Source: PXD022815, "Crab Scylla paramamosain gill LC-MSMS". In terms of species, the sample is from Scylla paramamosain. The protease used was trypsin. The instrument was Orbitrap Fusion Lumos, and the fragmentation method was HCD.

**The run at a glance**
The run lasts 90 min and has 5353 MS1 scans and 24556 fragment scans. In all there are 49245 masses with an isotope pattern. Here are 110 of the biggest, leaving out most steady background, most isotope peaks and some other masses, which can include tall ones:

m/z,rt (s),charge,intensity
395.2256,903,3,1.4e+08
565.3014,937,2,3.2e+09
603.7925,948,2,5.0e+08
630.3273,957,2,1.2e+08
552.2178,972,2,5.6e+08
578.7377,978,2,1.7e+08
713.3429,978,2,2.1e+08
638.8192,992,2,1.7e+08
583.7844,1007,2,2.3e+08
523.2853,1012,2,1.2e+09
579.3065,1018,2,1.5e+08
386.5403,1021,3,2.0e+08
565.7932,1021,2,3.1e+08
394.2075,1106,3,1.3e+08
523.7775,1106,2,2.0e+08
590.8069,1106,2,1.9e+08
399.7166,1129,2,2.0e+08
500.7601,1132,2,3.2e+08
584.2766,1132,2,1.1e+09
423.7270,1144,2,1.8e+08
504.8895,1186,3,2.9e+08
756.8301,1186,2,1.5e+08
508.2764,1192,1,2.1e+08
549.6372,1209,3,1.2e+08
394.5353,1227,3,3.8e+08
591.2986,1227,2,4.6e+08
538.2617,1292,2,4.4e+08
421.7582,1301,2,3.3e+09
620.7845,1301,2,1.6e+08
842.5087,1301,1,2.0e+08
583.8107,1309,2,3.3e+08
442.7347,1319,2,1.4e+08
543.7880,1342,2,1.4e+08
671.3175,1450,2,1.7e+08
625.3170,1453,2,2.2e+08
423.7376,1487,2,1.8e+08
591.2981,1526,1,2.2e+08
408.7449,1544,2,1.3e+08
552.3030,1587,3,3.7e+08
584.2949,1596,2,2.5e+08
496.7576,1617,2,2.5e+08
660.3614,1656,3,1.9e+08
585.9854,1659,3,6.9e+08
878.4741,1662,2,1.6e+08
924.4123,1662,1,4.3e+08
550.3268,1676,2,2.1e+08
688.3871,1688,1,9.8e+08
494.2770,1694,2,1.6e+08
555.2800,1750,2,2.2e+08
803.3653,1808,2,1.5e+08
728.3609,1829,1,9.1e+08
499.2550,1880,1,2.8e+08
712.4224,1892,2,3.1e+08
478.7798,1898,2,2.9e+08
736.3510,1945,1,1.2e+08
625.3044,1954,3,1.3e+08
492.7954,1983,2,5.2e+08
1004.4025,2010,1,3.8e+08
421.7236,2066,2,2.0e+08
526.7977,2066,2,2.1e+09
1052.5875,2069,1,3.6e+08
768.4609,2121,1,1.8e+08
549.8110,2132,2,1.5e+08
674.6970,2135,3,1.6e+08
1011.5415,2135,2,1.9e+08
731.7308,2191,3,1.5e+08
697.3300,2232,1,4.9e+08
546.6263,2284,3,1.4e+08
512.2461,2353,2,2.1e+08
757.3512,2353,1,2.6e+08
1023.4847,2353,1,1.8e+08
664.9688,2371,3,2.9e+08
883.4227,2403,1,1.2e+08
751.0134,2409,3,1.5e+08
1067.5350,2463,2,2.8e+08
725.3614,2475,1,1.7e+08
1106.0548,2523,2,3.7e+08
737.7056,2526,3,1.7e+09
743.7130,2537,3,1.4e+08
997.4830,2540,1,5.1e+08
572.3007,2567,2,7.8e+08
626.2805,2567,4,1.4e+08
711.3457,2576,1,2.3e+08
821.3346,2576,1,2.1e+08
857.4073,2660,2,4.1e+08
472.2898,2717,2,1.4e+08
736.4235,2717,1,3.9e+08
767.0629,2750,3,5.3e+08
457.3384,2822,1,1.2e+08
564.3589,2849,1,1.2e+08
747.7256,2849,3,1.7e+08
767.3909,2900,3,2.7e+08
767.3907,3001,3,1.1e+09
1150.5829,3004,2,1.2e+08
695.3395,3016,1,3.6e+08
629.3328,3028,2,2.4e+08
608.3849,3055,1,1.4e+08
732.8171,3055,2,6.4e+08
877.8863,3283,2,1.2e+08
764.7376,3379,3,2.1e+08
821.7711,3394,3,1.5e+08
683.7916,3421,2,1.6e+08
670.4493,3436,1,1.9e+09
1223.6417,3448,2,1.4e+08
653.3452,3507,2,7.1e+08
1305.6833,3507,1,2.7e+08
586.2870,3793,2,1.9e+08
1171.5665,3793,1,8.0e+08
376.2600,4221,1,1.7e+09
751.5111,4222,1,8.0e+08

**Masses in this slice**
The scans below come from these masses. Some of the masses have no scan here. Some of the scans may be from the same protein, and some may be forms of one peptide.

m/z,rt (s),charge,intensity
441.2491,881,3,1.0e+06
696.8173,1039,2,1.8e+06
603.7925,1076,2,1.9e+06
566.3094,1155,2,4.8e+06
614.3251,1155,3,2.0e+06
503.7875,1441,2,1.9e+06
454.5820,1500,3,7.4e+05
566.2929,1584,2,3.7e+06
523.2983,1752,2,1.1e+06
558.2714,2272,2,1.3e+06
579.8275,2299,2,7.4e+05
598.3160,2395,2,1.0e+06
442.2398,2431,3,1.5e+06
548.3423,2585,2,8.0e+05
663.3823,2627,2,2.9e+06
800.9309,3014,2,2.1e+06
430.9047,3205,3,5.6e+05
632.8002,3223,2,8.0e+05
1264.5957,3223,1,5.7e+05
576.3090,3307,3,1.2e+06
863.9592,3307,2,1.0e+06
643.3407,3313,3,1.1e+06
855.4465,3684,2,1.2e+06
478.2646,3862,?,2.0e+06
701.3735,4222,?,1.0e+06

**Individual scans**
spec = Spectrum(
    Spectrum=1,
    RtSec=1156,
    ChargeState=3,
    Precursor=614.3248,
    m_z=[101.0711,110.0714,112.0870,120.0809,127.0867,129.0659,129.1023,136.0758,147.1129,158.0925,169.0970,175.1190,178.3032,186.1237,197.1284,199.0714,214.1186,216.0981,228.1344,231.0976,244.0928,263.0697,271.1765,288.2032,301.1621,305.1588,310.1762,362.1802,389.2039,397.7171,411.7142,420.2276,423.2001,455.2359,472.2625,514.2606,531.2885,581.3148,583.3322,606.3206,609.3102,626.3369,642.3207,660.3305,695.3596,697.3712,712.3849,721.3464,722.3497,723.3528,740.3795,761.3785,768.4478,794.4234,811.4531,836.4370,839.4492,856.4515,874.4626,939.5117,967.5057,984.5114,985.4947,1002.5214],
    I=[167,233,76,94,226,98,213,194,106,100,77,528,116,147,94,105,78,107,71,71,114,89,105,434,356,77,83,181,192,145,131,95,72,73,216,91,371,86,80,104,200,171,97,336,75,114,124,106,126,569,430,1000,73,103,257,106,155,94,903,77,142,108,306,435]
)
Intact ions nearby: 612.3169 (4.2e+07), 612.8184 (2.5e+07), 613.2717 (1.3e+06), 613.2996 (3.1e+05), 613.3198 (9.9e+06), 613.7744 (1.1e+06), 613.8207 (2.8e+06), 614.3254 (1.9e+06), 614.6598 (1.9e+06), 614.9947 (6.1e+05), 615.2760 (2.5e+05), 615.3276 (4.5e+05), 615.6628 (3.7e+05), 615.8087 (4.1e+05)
What it could be:
1. GSRPGK[Carbamyl]NVQLTENEIR (high)
Source protein: Serine/threonine-protein phosphatase (O3P69_012977, A0AAW0TTT3)
Peak assignments: 175.1190 = y1, 288.2032 = y2, 531.2885 = y4, 660.3305 = y5, 761.3785 = y6, 874.4626 = y7, 1002.5214 = y8, 301.1621 = b3, 455.2359 = b5, 626.3369 = b6, 740.3795 = b7, 839.4492 = b8, 420.2276 = b8²⁺, 967.5057 = b9, 158.0925 = y1-NH3, 271.1765 = y2-NH3, 514.2606 = y4-NH3, 642.3207 = y5-H2O, 856.4515 = y7-H2O, 984.5114 = y8-H2O, 985.4947 = y8-NH3, 609.3102 = b6-NH3, 305.1588 = b6-NH3²⁺, 723.3528 = b7-NH3, 362.1802 = b7-NH3²⁺, 411.7142 = b8-NH3²⁺, 712.3849 = a7, 811.4531 = a8, 939.5117 = a9, 186.1237 = int. NV-CO, 214.1186 = int. NV, 216.0981 = int. EN-CO, 228.1344 = int. VQ, 231.0976 = int. TE, 244.0928 = int. EN, 101.0711 = immonium Q, 112.0870 = immonium R-NH3

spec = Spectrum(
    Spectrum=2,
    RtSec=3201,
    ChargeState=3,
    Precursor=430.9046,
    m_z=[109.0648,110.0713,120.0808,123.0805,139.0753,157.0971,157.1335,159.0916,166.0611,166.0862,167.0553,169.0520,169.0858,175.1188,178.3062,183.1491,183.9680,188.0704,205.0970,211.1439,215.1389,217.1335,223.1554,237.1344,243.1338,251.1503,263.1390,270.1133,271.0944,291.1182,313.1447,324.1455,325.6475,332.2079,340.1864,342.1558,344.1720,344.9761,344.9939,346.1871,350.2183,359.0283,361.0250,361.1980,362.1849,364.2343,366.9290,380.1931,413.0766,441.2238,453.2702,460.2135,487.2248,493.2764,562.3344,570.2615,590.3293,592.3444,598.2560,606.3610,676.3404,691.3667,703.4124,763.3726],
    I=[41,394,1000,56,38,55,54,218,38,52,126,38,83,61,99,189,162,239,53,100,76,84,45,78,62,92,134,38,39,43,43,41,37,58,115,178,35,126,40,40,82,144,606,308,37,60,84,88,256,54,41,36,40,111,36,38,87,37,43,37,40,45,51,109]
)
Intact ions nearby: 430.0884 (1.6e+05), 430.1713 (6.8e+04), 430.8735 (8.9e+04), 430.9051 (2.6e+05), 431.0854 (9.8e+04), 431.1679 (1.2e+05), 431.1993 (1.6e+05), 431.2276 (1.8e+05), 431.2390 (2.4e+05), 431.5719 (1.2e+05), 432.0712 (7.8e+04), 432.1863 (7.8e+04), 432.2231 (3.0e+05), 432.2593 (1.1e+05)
What it could be:
1. FPLEIHIVHW (moderate)
Source protein: Carbonic anhydrase (O3P69_006338, A0AAW0U2T6), if the peptide is right
Peak assignments: 205.0970 = y1, 342.1558 = y2, 441.2238 = y3, 691.3667 = y5, 346.1871 = y5²⁺, 324.1455 = y2-H2O, 217.1335 = a2, 340.1864 = int. PLE, 350.2183 = int. HIV, 362.1849 = int. EIH-H2O, 364.2343 = int. IHI, 380.1931 = int. EIH, 453.2702 = int. PLEI, 493.2764 = int. LEIH, 590.3293 = int. PLEIH, 703.4124 = int. PLEIHI, 110.0713 = immonium H, 120.0808 = immonium F, 159.0916 = immonium W

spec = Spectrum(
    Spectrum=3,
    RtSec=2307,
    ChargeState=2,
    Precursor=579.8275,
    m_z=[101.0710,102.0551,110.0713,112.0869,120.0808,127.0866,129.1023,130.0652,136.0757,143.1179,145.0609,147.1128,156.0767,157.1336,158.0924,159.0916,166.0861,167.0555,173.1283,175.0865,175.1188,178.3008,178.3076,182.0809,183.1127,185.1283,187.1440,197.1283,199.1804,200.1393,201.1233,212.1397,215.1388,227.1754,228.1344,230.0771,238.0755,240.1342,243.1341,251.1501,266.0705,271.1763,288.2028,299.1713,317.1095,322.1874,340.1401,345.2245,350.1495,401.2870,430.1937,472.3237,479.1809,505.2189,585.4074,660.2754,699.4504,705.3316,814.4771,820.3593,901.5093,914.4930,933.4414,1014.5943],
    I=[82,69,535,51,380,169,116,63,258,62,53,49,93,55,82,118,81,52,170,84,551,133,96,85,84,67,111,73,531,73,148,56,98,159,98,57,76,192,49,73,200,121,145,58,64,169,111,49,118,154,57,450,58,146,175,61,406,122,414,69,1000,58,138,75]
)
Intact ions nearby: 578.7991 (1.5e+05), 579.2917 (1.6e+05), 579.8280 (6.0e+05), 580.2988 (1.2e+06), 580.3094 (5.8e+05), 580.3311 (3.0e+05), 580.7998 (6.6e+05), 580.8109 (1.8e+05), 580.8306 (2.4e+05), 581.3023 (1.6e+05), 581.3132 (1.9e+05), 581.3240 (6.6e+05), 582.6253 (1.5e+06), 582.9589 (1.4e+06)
What it could be:
1. GSLSDNIALIR (very high)
Source protein: Peptidase S1 domain-containing protein (O3P69_010455, A0AAW0TSK9)
Peak assignments: 175.1188 = y1, 288.2028 = y2, 401.2870 = y3, 472.3237 = y4, 585.4074 = y5, 699.4504 = y6, 814.4771 = y7, 901.5093 = y8, 1014.5943 = y9, 145.0609 = b2, 158.0924 = y1-NH3, 271.1763 = y2-NH3, 240.1342 = b3-H2O, 299.1713 = int. NIA, 317.1095 = int. SDN, 430.1937 = int. LSDN, 112.0869 = immonium R-NH3

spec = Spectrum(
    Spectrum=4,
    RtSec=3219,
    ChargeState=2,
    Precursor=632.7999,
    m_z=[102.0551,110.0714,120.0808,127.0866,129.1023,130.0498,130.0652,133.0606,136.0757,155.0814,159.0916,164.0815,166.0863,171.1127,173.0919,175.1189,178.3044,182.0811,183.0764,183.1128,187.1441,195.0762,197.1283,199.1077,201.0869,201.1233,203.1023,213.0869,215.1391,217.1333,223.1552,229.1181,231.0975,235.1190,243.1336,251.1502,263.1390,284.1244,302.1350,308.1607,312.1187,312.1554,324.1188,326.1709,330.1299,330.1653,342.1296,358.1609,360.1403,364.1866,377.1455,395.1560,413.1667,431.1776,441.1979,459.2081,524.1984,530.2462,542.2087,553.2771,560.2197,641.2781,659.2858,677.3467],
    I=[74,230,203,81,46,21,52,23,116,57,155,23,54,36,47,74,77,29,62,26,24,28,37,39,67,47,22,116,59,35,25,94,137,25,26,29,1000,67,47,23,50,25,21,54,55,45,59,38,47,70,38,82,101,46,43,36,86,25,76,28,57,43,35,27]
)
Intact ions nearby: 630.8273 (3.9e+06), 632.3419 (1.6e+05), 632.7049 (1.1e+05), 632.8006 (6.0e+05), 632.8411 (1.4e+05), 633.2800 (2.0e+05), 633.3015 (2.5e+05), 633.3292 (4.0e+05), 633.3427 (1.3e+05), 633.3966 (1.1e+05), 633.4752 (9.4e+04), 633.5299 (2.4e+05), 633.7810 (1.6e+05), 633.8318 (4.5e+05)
What it could be:
1. EAETEVEITPF (very high)
Source protein: Carbonic anhydrase (O3P69_006338, A0AAW0U2T6)
Peak assignments: 166.0863 = y1, 263.1390 = y2, 364.1866 = y3, 201.0869 = b2, 330.1299 = b3, 431.1776 = b4, 560.2197 = b5, 659.2858 = b6, 183.0764 = b2-H2O, 312.1187 = b3-H2O, 413.1667 = b4-H2O, 542.2087 = b5-H2O, 641.2781 = b6-H2O, 102.0551 = a1, 173.0919 = a2, 302.1350 = a3, 171.1127 = int. TP-CO, 187.1441 = int. IT-CO, 197.1283 = int. IT-H2O, 199.1077 = int. TP, 201.1233 = int. EV-CO, 203.1023 = int. ET-CO, 213.0869 = int. ET-H2O, 215.1391 = int. IT, 229.1181 = int. EV, 231.0975 = int. ET, 243.1336 = int. EI, 312.1554 = int. TEV-H2O, 330.1653 = int. TEV, 342.1296 = int. ETE-H2O, 358.1609 = int. EVE, 360.1403 = int. ETE, 459.2081 = int. ETEV, 120.0808 = immonium F

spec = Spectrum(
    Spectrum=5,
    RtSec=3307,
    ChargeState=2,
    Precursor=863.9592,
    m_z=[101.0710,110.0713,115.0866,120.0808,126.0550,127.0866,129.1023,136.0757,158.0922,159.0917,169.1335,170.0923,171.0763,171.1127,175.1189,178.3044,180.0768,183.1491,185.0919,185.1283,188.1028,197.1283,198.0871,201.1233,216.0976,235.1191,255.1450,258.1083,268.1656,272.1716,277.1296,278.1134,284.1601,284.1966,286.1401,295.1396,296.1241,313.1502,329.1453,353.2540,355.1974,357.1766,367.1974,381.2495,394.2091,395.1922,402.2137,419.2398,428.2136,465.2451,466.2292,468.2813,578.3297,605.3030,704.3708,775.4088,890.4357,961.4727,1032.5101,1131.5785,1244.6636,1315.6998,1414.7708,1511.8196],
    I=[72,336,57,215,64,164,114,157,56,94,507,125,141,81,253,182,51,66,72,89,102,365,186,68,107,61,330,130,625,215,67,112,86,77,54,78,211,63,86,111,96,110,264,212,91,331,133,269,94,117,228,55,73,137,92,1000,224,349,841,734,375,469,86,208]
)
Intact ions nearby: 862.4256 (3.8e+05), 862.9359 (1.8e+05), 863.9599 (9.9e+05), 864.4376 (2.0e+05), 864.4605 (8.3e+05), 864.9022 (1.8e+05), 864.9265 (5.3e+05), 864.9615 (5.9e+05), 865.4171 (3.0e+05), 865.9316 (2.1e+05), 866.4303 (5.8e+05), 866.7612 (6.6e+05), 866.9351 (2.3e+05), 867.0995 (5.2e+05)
What it could be:
1. QSPVALVAADAVGEFPR (very high)
Source protein: Carbonic anhydrase (O3P69_006338, A0AAW0U2T6)
Peak assignments: 175.1189 = y1, 272.1716 = y2, 419.2398 = y3, 605.3030 = y5, 704.3708 = y6, 775.4088 = y7, 890.4357 = y8, 961.4727 = y9, 1032.5101 = y10, 1131.5785 = y11, 1244.6636 = y12, 1315.6998 = y13, 1414.7708 = y14, 1511.8196 = y15, 216.0976 = b2, 313.1502 = b3, 158.0922 = y1-NH3, 255.1450 = y2-NH3, 402.2137 = y3-NH3, 198.0871 = b2-H2O, 295.1396 = b3-H2O, 296.1241 = b3-NH3, 394.2091 = b4-H2O, 395.1922 = b4-NH3, 465.2451 = b5-H2O, 466.2292 = b5-NH3, 578.3297 = b6-H2O, 101.0710 = a1, 188.1028 = a2, 169.1335 = int. PV-CO, 171.1127 = int. VA, 185.0919 = int. SP, 185.1283 = int. AL, 197.1283 = int. PV, 258.1083 = int. AAD, 268.1656 = int. PVA, 284.1601 = int. SPV, 284.1966 = int. VAL, 286.1401 = int. DAV, 329.1453 = int. AADA, 355.1974 = int. SPVA, 357.1766 = int. VAAD, 381.2495 = int. PVAL, 120.0808 = immonium F

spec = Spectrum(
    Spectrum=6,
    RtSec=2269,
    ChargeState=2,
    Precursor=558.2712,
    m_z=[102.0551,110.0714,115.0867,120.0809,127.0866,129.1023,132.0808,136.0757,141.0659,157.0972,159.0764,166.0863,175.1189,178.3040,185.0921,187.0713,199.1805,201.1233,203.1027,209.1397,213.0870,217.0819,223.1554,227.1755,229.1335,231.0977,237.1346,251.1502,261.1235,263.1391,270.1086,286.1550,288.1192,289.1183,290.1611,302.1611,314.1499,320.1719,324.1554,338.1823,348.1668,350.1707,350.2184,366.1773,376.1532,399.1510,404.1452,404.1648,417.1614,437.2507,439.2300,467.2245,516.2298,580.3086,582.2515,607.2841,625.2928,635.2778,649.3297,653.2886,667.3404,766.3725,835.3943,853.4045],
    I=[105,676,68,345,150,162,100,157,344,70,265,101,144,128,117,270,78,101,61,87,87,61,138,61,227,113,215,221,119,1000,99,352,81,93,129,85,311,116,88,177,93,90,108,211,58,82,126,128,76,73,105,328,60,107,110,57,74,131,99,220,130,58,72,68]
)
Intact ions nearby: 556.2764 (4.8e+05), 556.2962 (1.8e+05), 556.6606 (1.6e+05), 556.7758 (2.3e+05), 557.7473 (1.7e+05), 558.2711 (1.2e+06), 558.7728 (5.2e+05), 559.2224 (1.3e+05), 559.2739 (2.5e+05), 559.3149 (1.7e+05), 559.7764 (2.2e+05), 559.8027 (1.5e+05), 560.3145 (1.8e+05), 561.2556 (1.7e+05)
What it could be:
1. ADTEVHISPF (very high)
Source protein: Carbonic anhydrase (O3P69_006338, A0AAW0U2T6)
Peak assignments: 166.0863 = y1, 263.1391 = y2, 350.1707 = y3, 187.0713 = b2, 288.1192 = b3, 417.1614 = b4, 516.2298 = b5, 653.2886 = b6, 766.3725 = b7, 853.4045 = b8, 270.1086 = b3-H2O, 399.1510 = b4-H2O, 635.2778 = b6-H2O, 835.3943 = b8-H2O, 159.0764 = a2, 625.2928 = a6, 320.1719 = int. HIS-H2O, 338.1823 = int. HIS, 348.1668 = int. EVH-H2O, 350.2184 = int. VHI, 366.1773 = int. EVH, 437.2507 = int. VHIS, 467.2245 = int. TEVH, 102.0551 = immonium E, 110.0714 = immonium H, 120.0809 = immonium F

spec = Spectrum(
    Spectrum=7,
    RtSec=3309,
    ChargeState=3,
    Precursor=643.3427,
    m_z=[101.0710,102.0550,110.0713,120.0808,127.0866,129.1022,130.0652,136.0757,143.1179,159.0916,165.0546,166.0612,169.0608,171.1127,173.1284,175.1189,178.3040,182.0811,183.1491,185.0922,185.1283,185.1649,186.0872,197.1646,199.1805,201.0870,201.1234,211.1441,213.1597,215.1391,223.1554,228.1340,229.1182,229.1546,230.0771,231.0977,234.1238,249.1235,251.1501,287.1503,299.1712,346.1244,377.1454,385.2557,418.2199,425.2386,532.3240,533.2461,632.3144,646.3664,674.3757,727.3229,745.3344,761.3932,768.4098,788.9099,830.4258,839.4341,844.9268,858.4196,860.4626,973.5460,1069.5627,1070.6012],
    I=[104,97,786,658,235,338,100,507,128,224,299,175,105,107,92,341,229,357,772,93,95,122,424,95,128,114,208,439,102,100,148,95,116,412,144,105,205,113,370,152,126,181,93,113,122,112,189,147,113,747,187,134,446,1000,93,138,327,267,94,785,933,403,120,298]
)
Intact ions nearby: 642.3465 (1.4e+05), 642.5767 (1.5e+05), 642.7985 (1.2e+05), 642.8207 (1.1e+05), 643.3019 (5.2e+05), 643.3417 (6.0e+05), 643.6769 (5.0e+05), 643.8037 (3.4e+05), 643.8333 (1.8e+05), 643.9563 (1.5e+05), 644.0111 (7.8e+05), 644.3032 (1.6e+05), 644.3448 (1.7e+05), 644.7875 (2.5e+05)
What it could be:
1. KLEDDSGLPLVDNFRPL (very high)
Source protein: Carbonic anhydrase (O3P69_006338, A0AAW0U2T6)
Peak assignments: 229.1546 = y2, 385.2557 = y3, 532.3240 = y4, 646.3664 = y5, 761.3932 = y6, 860.4626 = y7, 973.5460 = y8, 1070.6012 = y9, 745.3344 = b7, 858.4196 = b8, 211.1441 = y2-H2O, 727.3229 = b7-H2O, 830.4258 = a8, 377.1454 = int. DNF, 418.2199 = int. NFR, 425.2386 = int. PLVD, 533.2461 = int. DNFR, 102.0550 = immonium E, 120.0808 = immonium F

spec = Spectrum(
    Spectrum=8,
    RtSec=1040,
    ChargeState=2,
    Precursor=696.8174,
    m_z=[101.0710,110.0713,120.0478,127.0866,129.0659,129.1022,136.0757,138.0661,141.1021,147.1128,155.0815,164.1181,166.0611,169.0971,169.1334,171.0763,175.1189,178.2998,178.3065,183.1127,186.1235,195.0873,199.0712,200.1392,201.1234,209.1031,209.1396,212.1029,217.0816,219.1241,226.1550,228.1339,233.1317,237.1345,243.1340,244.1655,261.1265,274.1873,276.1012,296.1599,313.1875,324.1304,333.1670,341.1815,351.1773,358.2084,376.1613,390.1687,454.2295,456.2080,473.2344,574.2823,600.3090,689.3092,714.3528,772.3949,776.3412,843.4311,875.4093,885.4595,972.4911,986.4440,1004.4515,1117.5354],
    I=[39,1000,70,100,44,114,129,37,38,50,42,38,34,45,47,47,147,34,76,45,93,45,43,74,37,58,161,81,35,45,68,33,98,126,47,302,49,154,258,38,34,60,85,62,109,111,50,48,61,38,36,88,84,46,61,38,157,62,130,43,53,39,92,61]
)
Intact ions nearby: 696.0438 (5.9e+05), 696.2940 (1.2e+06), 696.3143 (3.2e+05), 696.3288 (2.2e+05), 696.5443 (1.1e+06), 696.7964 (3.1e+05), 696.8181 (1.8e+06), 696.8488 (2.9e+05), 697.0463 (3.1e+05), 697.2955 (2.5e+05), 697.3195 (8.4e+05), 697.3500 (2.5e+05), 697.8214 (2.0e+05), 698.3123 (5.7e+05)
What it could be:
1. GAM[Oxidation]LEVSDTDNPK (very high)
Source protein: Carbonic anhydrase (O3P69_006338, A0AAW0U2T6)
Peak assignments: 147.1128 = y1, 244.1655 = y2, 358.2084 = y3, 473.2344 = y4, 574.2823 = y5, 689.3092 = y6, 776.3412 = y7, 875.4093 = y8, 1004.4515 = y9, 1117.5354 = y10, 129.0659 = b2, 276.1012 = b3, 129.1022 = y1-H2O, 226.1550 = y2-H2O, 341.1815 = y3-NH3, 456.2080 = y4-NH3, 986.4440 = y9-H2O, 212.1029 = b3-CH4SO, 454.2295 = b5-CH4SO, 101.0710 = a2, 390.1687 = int. M[Oxidation]LE

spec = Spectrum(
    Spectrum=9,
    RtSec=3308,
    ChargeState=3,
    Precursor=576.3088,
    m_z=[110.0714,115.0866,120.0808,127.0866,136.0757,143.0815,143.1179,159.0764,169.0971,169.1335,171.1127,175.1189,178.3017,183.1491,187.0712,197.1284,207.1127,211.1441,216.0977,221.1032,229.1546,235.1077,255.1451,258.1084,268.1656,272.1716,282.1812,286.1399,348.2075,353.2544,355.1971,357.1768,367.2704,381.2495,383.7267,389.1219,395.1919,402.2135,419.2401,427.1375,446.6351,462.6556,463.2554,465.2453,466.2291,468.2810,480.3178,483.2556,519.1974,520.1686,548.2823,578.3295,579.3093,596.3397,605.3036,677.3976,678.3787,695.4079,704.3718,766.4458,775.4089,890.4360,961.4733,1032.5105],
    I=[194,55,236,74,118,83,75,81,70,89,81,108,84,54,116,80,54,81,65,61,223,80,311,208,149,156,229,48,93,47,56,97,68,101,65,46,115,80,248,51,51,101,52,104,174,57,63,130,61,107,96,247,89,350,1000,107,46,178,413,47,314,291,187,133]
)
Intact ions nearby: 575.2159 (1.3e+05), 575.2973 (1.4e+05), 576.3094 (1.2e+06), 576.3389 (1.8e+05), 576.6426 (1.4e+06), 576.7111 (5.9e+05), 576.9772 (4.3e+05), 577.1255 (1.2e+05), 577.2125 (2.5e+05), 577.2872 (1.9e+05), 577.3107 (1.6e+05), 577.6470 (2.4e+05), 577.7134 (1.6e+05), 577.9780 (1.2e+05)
The same neutral mass as scan 5, at another charge and at about the same time. Shared peaks include scan 5's y2, y3, y5, y6, y7, y8, y9 and y10.
What it could be:
1. QSPVALVAADAVGEFPR (very high)
Source protein: Carbonic anhydrase (O3P69_006338, A0AAW0U2T6)
Peak assignments: 175.1189 = y1, 272.1716 = y2, 419.2401 = y3, 548.2823 = y4, 605.3036 = y5, 704.3718 = y6, 775.4089 = y7, 890.4360 = y8, 961.4733 = y9, 1032.5105 = y10, 216.0977 = b2, 483.2556 = b5, 596.3397 = b6, 695.4079 = b7, 766.4458 = b8, 255.1451 = y2-NH3, 402.2135 = y3-NH3, 395.1919 = b4-NH3, 465.2453 = b5-H2O, 466.2291 = b5-NH3, 578.3295 = b6-H2O, 579.3093 = b6-NH3, 677.3976 = b7-H2O, 678.3787 = b7-NH3, 115.0866 = int. AA-CO, 143.0815 = int. AA, 143.1179 = int. VA-CO, 159.0764 = int. AD-CO, 169.1335 = int. PV-CO, 171.1127 = int. VA, 187.0712 = int. AD, 197.1284 = int. PV, 258.1084 = int. AAD, 268.1656 = int. PVA, 286.1399 = int. DAV, 355.1971 = int. SPVA, 357.1768 = int. VAAD, 381.2495 = int. PVAL, 480.3178 = int. PVALV, 120.0808 = immonium F

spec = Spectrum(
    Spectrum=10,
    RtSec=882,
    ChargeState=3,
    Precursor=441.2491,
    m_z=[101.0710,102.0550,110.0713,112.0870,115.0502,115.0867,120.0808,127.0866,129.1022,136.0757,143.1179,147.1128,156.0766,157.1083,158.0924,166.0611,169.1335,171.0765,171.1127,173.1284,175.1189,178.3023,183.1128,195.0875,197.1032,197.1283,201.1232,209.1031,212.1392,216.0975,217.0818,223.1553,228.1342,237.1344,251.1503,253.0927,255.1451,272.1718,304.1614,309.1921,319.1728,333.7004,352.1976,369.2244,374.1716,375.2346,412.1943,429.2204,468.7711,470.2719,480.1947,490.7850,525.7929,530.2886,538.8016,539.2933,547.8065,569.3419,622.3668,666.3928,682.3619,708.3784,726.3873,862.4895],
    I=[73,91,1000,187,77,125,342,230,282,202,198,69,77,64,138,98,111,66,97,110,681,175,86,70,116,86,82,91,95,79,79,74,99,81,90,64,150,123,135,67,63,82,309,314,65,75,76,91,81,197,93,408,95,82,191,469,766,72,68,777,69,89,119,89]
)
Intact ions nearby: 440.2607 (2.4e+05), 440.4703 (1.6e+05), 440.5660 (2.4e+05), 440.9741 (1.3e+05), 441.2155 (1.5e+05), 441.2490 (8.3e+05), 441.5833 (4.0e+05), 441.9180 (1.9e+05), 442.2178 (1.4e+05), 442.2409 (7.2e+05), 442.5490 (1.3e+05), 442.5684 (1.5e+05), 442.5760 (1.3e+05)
What it could be:
1. GGLNTGRPVTPPR (very high)
Source protein: Serine/threonine-protein phosphatase (O3P69_012977, A0AAW0TTT3)
Peak assignments: 175.1189 = y1, 272.1718 = y2, 369.2244 = y3, 470.2719 = y4, 569.3419 = y5, 666.3928 = y6, 333.7004 = y6²⁺, 490.7850 = y9²⁺, 547.8065 = y10²⁺, 115.0502 = b2, 228.1342 = b3, 525.7929 = b11²⁺, 157.1083 = y1-H2O, 158.0924 = y1-NH3, 255.1451 = y2-NH3, 352.1976 = y3-NH3, 862.4895 = y8-NH3, 538.8016 = y10-H2O²⁺, 539.2933 = y10-NH3²⁺, 143.1179 = int. GL-CO, 169.1335 = int. PV-CO, 171.1127 = int. GL, 173.1284 = int. VT-CO, 183.1128 = int. VT-H2O, 197.1283 = int. PV, 201.1232 = int. VT, 216.0975 = int. NT, 429.2204 = int. NTGR, 112.0870 = immonium R-NH3

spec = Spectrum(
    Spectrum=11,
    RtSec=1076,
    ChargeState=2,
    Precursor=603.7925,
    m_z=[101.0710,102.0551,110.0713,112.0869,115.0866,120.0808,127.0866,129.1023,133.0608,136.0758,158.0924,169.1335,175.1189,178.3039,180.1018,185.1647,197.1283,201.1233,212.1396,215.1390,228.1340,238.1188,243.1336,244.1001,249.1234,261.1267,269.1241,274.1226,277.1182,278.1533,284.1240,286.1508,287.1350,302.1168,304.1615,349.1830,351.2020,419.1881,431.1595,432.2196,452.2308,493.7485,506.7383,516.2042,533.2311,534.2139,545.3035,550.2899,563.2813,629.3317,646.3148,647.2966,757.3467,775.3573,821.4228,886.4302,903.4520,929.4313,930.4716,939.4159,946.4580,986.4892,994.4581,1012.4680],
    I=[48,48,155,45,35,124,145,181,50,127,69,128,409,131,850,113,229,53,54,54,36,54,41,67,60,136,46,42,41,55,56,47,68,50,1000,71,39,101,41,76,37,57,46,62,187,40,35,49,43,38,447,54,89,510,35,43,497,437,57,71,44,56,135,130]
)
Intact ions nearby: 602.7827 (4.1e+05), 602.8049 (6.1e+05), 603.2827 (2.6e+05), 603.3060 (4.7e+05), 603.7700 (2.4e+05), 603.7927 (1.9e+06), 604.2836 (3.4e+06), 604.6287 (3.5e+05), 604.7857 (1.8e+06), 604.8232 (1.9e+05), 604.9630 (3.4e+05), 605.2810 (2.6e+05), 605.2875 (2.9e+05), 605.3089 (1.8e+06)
What it could be:
1. FEEQQIGAER (high)
Source protein: T-complex protein 1 subunit eta (O3P69_009881, A0AAW0SMD2)
Peak assignments: 175.1189 = y1, 304.1615 = y2, 432.2196 = y4, 545.3035 = y5, 930.4716 = y8, 277.1182 = b2, 534.2139 = b4, 775.3573 = b6, 158.0924 = y1-NH3, 286.1508 = y2-H2O, 287.1350 = y2-NH3, 516.2042 = b4-H2O, 757.3467 = b6-H2O, 249.1234 = a2, 101.0710 = immonium Q, 102.0551 = immonium E, 112.0869 = immonium R-NH3, 120.0808 = immonium F

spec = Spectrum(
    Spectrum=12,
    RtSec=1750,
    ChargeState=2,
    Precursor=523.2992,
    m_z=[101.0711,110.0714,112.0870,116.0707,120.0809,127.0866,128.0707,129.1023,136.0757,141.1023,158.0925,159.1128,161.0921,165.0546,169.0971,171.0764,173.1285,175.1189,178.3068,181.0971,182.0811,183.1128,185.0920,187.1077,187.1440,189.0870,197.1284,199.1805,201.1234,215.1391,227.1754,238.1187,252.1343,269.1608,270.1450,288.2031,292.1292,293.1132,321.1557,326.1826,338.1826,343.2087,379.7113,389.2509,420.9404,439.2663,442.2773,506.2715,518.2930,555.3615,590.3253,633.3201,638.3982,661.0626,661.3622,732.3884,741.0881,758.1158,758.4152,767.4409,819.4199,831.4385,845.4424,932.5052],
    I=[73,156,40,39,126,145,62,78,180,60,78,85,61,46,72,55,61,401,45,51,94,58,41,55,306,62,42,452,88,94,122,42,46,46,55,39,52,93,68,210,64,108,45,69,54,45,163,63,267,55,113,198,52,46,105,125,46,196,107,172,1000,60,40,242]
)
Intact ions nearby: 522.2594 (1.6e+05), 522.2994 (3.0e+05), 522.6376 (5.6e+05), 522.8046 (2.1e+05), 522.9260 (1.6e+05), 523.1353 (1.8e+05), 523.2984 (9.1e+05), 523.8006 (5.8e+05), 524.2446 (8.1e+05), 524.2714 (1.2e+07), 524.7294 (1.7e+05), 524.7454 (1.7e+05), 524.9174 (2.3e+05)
What it could be:
1. ILSVDETIR (very high)
Source protein: T-complex protein 1 subunit eta (O3P69_009881, A0AAW0SMD2)
Peak assignments: 175.1189 = y1, 288.2031 = y2, 389.2509 = y3, 518.2930 = y4, 633.3201 = y5, 732.3884 = y6, 819.4199 = y7, 932.5052 = y8, 227.1754 = b2, 158.0925 = y1-NH3, 199.1805 = a2, 159.1128 = int. SV-CO, 169.0971 = int. SV-H2O, 173.1285 = int. LS-CO, 183.1128 = int. LS-H2O, 187.1077 = int. SV, 187.1440 = int. TI-CO, 197.1284 = int. TI-H2O, 201.1234 = int. LS, 215.1391 = int. TI, 112.0870 = immonium R-NH3

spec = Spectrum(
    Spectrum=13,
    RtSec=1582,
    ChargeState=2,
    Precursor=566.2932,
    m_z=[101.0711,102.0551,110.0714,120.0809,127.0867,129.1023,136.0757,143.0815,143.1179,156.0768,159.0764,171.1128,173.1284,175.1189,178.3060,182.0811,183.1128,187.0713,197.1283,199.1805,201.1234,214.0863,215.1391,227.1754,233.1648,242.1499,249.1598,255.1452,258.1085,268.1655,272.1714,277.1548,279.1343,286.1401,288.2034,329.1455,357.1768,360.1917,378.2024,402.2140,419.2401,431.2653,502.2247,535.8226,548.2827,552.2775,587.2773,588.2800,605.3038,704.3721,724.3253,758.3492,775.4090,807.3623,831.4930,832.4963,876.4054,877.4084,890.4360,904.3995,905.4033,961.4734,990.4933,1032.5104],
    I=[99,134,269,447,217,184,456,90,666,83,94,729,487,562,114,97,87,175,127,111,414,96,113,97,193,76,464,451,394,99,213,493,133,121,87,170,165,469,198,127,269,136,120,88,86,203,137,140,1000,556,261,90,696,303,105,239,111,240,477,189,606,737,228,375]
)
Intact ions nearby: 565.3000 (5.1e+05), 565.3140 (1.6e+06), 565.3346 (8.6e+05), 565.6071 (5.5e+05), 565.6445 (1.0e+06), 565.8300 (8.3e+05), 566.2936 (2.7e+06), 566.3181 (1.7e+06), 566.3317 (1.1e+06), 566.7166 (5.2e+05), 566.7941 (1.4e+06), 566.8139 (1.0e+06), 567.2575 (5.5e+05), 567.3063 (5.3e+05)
Relative to scan 5, the neutral mass is about 595.33 Da lighter. Shared peaks include that scan's y2, y3, y5, y6, y7, y8, y9 and y10.
What it could be:
1. VAADAVGEFPR (very high)
Source protein: Carbonic anhydrase (O3P69_006338, A0AAW0U2T6)
Peak assignments: 175.1189 = y1, 272.1714 = y2, 419.2401 = y3, 548.2827 = y4, 605.3038 = y5, 704.3721 = y6, 775.4090 = y7, 890.4360 = y8, 961.4734 = y9, 1032.5104 = y10, 171.1128 = b2, 242.1499 = b3, 357.1768 = b4, 255.1452 = y2-NH3, 402.2140 = y3-NH3, 588.2800 = y5-NH3, 143.1179 = a2, 143.0815 = int. AA, 159.0764 = int. AD-CO, 187.0713 = int. AD, 258.1085 = int. AAD, 286.1401 = int. DAV, 329.1455 = int. AADA, 102.0551 = immonium E, 120.0809 = immonium F

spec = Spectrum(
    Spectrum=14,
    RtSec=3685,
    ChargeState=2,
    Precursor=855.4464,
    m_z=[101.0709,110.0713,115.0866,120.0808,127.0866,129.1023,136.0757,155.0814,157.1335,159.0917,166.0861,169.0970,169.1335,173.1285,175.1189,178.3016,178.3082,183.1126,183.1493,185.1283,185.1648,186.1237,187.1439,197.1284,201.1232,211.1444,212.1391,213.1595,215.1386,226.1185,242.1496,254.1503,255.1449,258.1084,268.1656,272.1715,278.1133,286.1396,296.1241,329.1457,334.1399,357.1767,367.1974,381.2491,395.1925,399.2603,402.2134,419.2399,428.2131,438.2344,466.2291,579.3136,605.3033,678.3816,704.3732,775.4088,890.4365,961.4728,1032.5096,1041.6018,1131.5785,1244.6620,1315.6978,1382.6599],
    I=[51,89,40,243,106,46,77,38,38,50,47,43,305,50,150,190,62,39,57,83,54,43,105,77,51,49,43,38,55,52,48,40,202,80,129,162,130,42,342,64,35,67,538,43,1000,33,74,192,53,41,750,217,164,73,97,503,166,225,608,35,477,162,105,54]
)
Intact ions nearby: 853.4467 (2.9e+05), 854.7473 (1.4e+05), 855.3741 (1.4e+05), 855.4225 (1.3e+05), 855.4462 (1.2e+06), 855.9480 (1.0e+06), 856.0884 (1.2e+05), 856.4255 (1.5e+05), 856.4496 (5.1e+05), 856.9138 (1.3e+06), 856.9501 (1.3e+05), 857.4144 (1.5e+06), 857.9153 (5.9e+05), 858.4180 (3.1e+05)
Against scan 5, the neutral mass is about 17.03 Da lighter. Recurring here: that scan's y6, y7, y8, y9, y10, y11, y12 and y13. Moved by the same mass: scan 5's b3 to 296.1241.
What it could be:
1. [Gln->pyro-Glu]-QSPVALVAADAVGEFPR (very high)
Source protein: Carbonic anhydrase (O3P69_006338, A0AAW0U2T6)
Peak assignments: 175.1189 = y1, 272.1715 = y2, 419.2399 = y3, 605.3033 = y5, 704.3732 = y6, 775.4088 = y7, 890.4365 = y8, 961.4728 = y9, 1032.5096 = y10, 1131.5785 = y11, 1244.6620 = y12, 1315.6978 = y13, 296.1241 = b3, 395.1925 = b4, 466.2291 = b5, 579.3136 = b6, 678.3816 = b7, 255.1449 = y2-NH3, 402.2134 = y3-NH3, 278.1133 = b3-H2O, 367.1974 = a4, 438.2344 = a5, 157.1335 = int. AL-CO, 169.1335 = int. PV-CO, 185.1283 = int. AL, 185.1648 = int. LV-CO, 197.1284 = int. PV, 213.1595 = int. LV, 242.1496 = int. VAA, 258.1084 = int. AAD, 268.1656 = int. PVA, 286.1396 = int. DAV, 329.1457 = int. AADA, 334.1399 = int. GEF, 357.1767 = int. VAAD, 381.2491 = int. PVAL, 101.0709 = immonium Q, 120.0808 = immonium F

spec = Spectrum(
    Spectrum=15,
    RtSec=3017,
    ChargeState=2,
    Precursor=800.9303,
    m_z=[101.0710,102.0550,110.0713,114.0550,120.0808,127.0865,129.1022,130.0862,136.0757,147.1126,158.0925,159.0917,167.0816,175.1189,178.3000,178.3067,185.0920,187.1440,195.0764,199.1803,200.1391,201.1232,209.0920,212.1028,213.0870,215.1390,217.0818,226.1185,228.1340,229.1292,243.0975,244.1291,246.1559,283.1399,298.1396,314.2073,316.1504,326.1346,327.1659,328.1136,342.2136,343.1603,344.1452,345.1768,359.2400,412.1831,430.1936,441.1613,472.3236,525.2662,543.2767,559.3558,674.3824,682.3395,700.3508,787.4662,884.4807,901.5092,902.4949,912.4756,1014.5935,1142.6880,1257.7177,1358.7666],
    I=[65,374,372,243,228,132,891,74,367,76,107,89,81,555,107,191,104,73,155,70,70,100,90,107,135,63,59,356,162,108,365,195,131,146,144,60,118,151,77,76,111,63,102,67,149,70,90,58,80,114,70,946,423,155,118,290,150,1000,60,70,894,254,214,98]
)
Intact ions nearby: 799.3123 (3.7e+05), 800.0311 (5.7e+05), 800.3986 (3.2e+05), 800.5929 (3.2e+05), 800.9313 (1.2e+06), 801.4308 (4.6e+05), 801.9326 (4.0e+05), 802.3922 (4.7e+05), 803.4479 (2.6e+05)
What it could be:
1. [Acetyl]-AETDKLNIDSIIAR (very high)
Source protein: Serine/threonine-protein phosphatase (O3P69_012977, A0AAW0TTT3)
Peak assignments: 175.1189 = y1, 246.1559 = y2, 359.2400 = y3, 472.3236 = y4, 559.3558 = y5, 674.3824 = y6, 787.4662 = y7, 901.5092 = y8, 1014.5935 = y9, 1142.6880 = y10, 1257.7177 = y11, 1358.7666 = y12, 114.0550 = b1, 243.0975 = b2, 344.1452 = b3, 700.3508 = b6, 158.0925 = y1-NH3, 229.1292 = y2-NH3, 342.2136 = y3-NH3, 884.4807 = y8-NH3, 326.1346 = b3-H2O, 441.1613 = b4-H2O, 682.3395 = b6-H2O, 316.1504 = a3, 200.1391 = int. LN-CO, 201.1232 = int. SI, 217.0818 = int. TD, 228.1340 = int. LN, 244.1291 = int. DK, 314.2073 = int. SII, 327.1659 = int. TDK-H2O, 343.1603 = int. NID, 345.1768 = int. TDK, 430.1936 = int. NIDS, 102.0550 = immonium E

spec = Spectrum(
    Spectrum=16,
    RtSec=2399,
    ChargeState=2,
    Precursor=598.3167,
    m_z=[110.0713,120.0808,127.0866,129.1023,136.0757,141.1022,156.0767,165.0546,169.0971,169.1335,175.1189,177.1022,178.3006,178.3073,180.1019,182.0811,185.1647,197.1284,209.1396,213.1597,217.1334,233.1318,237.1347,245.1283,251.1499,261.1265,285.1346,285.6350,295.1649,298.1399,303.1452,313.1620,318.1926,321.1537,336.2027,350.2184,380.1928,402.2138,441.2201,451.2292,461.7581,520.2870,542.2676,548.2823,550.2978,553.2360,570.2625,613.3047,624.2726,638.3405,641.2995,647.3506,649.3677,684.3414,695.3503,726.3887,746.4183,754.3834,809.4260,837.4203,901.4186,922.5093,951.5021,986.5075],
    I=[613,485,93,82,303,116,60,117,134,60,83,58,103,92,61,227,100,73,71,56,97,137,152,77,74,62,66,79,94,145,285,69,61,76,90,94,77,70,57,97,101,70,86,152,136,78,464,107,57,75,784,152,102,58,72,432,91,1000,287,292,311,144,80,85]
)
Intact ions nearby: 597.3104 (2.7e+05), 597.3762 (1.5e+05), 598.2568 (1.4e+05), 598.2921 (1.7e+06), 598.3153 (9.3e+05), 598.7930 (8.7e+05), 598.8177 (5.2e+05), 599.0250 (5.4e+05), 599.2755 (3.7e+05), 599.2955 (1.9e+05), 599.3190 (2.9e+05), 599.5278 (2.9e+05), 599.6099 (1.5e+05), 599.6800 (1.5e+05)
What it could be:
1. FPAELHVVHF (moderate)
Source protein: Carbonic anhydrase (O3P69_006338, A0AAW0U2T6), if the peptide is right
Peak assignments: 303.1452 = y2, 402.2138 = y3, 638.3405 = y5, 951.5021 = y8, 245.1283 = b2, 695.3503 = b6, 285.1346 = y2-H2O, 217.1334 = a2, 110.0713 = immonium H, 120.0808 = immonium F

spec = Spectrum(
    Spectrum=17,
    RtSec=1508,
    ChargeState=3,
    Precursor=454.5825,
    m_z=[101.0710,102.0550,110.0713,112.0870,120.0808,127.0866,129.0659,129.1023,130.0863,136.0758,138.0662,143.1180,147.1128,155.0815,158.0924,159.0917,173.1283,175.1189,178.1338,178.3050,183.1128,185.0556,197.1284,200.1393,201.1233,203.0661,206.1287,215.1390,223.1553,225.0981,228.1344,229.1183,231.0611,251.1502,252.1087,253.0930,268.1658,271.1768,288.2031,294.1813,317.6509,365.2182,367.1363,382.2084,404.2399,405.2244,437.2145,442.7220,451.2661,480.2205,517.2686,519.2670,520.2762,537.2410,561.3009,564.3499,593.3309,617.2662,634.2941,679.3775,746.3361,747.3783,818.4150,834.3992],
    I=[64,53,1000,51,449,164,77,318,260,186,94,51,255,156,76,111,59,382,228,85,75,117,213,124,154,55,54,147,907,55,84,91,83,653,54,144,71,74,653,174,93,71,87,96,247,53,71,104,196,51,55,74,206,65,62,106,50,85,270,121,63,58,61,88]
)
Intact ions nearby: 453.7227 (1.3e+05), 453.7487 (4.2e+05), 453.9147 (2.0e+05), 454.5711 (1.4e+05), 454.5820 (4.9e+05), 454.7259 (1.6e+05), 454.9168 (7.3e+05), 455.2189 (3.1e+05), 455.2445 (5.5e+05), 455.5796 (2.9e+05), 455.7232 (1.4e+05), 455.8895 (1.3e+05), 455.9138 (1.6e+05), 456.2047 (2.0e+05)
What it could be:
1. HLPGLNHDIAFK (very high)
Source protein: Carboxypeptidase (O3P69_016801, A0AAW0SZJ9)
Peak assignments: 147.1128 = y1, 294.1813 = y2, 365.2182 = y3, 183.1128 = y3²⁺, 593.3309 = y5, 251.1502 = b2, 405.2244 = b4, 442.7220 = b8²⁺, 129.1023 = y1-H2O, 130.0863 = y1-NH3, 223.1553 = a2, 268.1658 = int. LPG, 367.1363 = int. NHD, 382.2084 = int. PGLN, 437.2145 = int. HDIA, 480.2205 = int. LNHD, 519.2670 = int. PGLNH, 634.2941 = int. PGLNHD, 110.0713 = immonium H, 120.0808 = immonium F

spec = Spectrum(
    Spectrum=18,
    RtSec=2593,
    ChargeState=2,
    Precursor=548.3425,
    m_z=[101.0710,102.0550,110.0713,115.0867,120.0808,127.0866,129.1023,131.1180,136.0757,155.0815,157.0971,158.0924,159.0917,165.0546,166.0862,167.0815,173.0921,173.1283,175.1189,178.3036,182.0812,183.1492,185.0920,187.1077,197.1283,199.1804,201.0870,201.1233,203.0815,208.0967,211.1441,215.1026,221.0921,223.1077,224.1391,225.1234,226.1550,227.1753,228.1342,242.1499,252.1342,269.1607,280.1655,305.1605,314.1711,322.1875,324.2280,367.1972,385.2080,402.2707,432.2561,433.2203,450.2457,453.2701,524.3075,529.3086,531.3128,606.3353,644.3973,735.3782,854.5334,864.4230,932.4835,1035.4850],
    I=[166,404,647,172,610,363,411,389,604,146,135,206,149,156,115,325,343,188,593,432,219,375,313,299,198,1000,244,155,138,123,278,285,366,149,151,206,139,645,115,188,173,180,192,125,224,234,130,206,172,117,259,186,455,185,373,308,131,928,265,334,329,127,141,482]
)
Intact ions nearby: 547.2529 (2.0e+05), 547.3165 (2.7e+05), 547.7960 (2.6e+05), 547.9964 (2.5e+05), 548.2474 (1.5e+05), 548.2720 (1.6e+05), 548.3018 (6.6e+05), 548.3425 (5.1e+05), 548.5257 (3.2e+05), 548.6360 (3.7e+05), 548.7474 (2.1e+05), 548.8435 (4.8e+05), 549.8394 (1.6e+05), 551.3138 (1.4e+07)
What it could be:
1. LQPIIEALAK (high)
Source protein: Carbonic anhydrase (O3P69_006338, A0AAW0U2T6)
Peak assignments: 402.2707 = y4, 531.3128 = y5, 644.3973 = y6, 854.5334 = y8, 242.1499 = b2, 129.1023 = y1-H2O, 201.1233 = y2-NH3, 224.1391 = b2-H2O, 225.1234 = b2-NH3, 101.0710 = immonium Q, 102.0550 = immonium E

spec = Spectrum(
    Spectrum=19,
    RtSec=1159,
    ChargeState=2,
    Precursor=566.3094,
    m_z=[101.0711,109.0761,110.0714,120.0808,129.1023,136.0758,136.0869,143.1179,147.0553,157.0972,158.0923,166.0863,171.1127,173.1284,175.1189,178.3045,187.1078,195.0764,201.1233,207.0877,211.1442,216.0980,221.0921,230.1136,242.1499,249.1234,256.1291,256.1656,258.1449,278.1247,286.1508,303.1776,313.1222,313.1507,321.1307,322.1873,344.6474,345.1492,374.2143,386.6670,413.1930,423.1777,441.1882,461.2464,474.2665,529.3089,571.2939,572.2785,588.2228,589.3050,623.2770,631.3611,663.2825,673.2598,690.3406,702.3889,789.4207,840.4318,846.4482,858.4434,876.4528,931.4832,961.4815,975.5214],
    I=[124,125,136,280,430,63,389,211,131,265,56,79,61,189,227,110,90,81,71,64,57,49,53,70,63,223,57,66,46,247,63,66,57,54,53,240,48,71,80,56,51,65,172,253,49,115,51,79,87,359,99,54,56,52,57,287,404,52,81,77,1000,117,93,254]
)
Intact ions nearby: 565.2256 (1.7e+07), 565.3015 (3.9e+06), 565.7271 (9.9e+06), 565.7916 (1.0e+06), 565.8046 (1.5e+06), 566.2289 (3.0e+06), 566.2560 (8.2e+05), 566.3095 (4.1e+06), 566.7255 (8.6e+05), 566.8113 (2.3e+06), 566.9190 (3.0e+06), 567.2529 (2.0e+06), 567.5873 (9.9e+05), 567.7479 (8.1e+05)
What it could be:
1. GVVSSLQSAGAR (very high)
Source protein: Uncharacterized protein (O3P69_002395, A0AAW0V6V9)
Peak assignments: 175.1189 = y1, 303.1776 = y3, 374.2143 = y4, 461.2464 = y5, 589.3050 = y6, 702.3889 = y7, 789.4207 = y8, 876.4528 = y9, 975.5214 = y10, 157.0972 = b2, 256.1656 = b3, 158.0923 = y1-NH3, 286.1508 = y3-NH3, 571.2939 = y6-H2O, 572.2785 = y6-NH3, 858.4434 = y9-H2O, 129.1023 = a2, 173.1284 = int. SL-CO, 187.1078 = int. VS, 201.1233 = int. SL, 216.0980 = int. QS, 242.1499 = int. LQ, 101.0711 = immonium Q

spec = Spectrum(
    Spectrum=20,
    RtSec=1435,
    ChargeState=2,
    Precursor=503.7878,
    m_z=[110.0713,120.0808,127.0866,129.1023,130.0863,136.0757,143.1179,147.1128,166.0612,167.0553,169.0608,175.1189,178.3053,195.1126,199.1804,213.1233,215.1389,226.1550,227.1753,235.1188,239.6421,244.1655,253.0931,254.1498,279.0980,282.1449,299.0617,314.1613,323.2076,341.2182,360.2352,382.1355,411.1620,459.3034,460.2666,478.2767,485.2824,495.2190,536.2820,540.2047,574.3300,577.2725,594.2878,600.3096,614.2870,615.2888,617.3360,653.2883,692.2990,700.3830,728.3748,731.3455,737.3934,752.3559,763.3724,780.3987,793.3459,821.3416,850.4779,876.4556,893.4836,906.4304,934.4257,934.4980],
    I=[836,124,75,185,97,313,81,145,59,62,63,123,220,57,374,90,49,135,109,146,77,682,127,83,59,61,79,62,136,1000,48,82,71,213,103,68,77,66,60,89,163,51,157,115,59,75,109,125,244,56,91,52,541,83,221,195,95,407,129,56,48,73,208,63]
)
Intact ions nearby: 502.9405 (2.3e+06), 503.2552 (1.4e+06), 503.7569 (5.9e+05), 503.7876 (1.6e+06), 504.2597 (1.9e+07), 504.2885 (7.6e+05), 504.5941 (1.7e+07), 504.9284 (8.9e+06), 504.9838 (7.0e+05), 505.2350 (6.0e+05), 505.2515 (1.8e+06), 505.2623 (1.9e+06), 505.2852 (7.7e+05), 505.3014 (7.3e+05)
What it could be: not identified

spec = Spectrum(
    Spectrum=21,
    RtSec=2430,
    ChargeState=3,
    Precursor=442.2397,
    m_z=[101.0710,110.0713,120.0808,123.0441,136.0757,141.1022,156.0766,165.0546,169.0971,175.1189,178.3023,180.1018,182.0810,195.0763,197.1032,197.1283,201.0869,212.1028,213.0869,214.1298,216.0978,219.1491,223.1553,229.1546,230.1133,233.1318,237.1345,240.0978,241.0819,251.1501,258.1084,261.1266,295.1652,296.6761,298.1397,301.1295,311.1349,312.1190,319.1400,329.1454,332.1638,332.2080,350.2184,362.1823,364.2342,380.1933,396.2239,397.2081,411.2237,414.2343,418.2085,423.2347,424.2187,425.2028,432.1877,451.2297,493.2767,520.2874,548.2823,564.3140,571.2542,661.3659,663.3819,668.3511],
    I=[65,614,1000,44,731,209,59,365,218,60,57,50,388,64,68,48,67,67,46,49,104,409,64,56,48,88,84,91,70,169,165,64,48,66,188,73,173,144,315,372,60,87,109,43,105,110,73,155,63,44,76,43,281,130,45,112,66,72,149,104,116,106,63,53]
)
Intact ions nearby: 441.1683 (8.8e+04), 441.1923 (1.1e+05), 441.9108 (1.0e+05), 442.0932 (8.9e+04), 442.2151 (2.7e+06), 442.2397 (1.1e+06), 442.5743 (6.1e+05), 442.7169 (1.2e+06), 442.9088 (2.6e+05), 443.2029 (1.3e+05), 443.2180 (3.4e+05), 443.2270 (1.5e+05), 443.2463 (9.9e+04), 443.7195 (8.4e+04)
What it could be:
1. VFPAELHLVHY (low)
Source protein: Carbonic anhydrase (O3P69_006338, A0AAW0U2T6), if the peptide is right
Peak assignments: 182.0810 = y1, 319.1400 = y2, 418.2085 = y3, 668.3511 = y5, 301.1295 = y2-H2O, 219.1491 = a2, 298.1397 = int. PAE, 350.2184 = int. HLV, 362.1823 = int. ELH-H2O, 364.2342 = int. LHL, 380.1933 = int. ELH, 411.2237 = int. PAEL, 451.2297 = int. AELH, 493.2767 = int. ELHL, 548.2823 = int. PAELH, 661.3659 = int. PAELHL, 110.0713 = immonium H, 120.0808 = immonium F, 136.0757 = immonium Y

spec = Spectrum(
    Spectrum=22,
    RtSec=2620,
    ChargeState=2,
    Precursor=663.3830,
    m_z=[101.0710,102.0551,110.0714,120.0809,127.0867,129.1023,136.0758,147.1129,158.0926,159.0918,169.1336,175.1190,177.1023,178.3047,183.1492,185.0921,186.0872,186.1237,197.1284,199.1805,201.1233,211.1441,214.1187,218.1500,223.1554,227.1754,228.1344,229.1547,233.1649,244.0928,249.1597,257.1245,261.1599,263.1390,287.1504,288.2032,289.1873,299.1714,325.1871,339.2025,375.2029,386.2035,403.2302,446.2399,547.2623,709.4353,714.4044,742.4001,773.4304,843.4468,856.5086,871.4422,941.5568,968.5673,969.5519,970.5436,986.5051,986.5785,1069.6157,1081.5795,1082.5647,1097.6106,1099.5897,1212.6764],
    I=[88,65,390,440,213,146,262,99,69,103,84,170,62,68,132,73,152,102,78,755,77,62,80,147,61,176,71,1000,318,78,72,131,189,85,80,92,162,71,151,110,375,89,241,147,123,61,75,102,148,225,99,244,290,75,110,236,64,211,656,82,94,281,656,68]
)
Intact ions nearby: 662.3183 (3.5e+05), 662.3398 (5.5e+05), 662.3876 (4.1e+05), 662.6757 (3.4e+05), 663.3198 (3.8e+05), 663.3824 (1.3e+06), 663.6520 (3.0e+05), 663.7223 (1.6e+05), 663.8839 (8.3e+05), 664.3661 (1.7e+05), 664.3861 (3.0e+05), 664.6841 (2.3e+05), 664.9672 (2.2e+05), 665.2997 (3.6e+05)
What it could be:
1. LIENFRPVQPL (very high)
Source protein: Carbonic anhydrase (O3P69_006338, A0AAW0U2T6)
Peak assignments: 229.1547 = y2, 709.4353 = y6, 856.5086 = y7, 970.5436 = y8, 1099.5897 = y9, 1212.6764 = y10, 227.1754 = b2, 773.4304 = b6, 969.5519 = b8, 1097.6106 = b9, 211.1441 = y2-H2O, 339.2025 = y3-H2O, 1081.5795 = y9-H2O, 1082.5647 = y9-NH3, 199.1805 = a2, 941.5568 = a8, 1069.6157 = a9, 325.1871 = int. PVQ, 547.2623 = int. ENFR, 101.0710 = immonium Q, 102.0551 = immonium E, 120.0809 = immonium F

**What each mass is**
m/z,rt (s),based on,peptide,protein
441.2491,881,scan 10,GGLNTGRPVTPPR,Serine/threonine-protein phosphatase (A0AAW0TTT3)
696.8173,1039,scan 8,GAM[Oxidation]LEVSDTDNPK,Carbonic anhydrase (A0AAW0U2T6)
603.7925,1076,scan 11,FEEQQIGAER,T-complex protein 1 subunit eta (A0AAW0SMD2)
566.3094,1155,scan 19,GVVSSLQSAGAR,Uncharacterized protein (A0AAW0V6V9)
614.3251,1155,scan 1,GSRPGK[Carbamyl]NVQLTENEIR,Serine/threonine-protein phosphatase (A0AAW0TTT3)
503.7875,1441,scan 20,unlabelled,-
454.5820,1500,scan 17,HLPGLNHDIAFK,Carboxypeptidase (A0AAW0SZJ9)
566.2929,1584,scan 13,VAADAVGEFPR,Carbonic anhydrase (A0AAW0U2T6)
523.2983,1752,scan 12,ILSVDETIR,T-complex protein 1 subunit eta (A0AAW0SMD2)
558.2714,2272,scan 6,ADTEVHISPF,Carbonic anhydrase (A0AAW0U2T6)
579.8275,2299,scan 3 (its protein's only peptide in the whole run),GSLSDNIALIR,Peptidase S1 domain-containing protein (A0AAW0TSK9) (rests on one peptide)
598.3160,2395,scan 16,FPAELHVVHF (uncertain),"Carbonic anhydrase (A0AAW0U2T6), if the peptide is right"
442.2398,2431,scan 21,VFPAELHLVHY (uncertain),"Carbonic anhydrase (A0AAW0U2T6), if the peptide is right"
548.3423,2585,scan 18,LQPIIEALAK,Carbonic anhydrase (A0AAW0U2T6)
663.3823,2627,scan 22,LIENFRPVQPL,Carbonic anhydrase (A0AAW0U2T6)
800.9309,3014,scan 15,[Acetyl]-AETDKLNIDSIIAR,Serine/threonine-protein phosphatase (A0AAW0TTT3)
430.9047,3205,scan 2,FPLEIHIVHW (uncertain),"Carbonic anhydrase (A0AAW0U2T6), if the peptide is right"
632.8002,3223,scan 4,EAETEVEITPF,Carbonic anhydrase (A0AAW0U2T6)
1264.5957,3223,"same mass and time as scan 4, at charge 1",EAETEVEITPF,Carbonic anhydrase (A0AAW0U2T6)
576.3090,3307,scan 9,QSPVALVAADAVGEFPR,Carbonic anhydrase (A0AAW0U2T6)
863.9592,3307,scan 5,QSPVALVAADAVGEFPR,Carbonic anhydrase (A0AAW0U2T6)
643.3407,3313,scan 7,KLEDDSGLPLVDNFRPL,Carbonic anhydrase (A0AAW0U2T6)
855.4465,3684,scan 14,[Gln->pyro-Glu]-QSPVALVAADAVGEFPR,Carbonic anhydrase (A0AAW0U2T6)
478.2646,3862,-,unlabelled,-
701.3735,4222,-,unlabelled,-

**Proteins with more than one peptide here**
- Scans 1, 10 and 15: 3 peptides of Serine/threonine-protein phosphatase (O3P69_012977, A0AAW0TTT3). These scans cover residues 2-15, 21-36 and 307-319 of its 329 residues.
- Scans 4, 5, 6, 7, 8, 9, 13, 14, 18 and 22: 8 peptides of Carbonic anhydrase (O3P69_006338, A0AAW0U2T6). These scans cover residues 103-112, 171-181, 219-235, 351-360, 593-605, 618-628 and 678-694 of its 725 residues. Scans 2, 16 and 21 may belong here too.
- Scans 11 and 12: 2 peptides of T-complex protein 1 subunit eta (O3P69_009881, A0AAW0SMD2). These scans cover residues 347-356 and 512-520 of its 541 residues.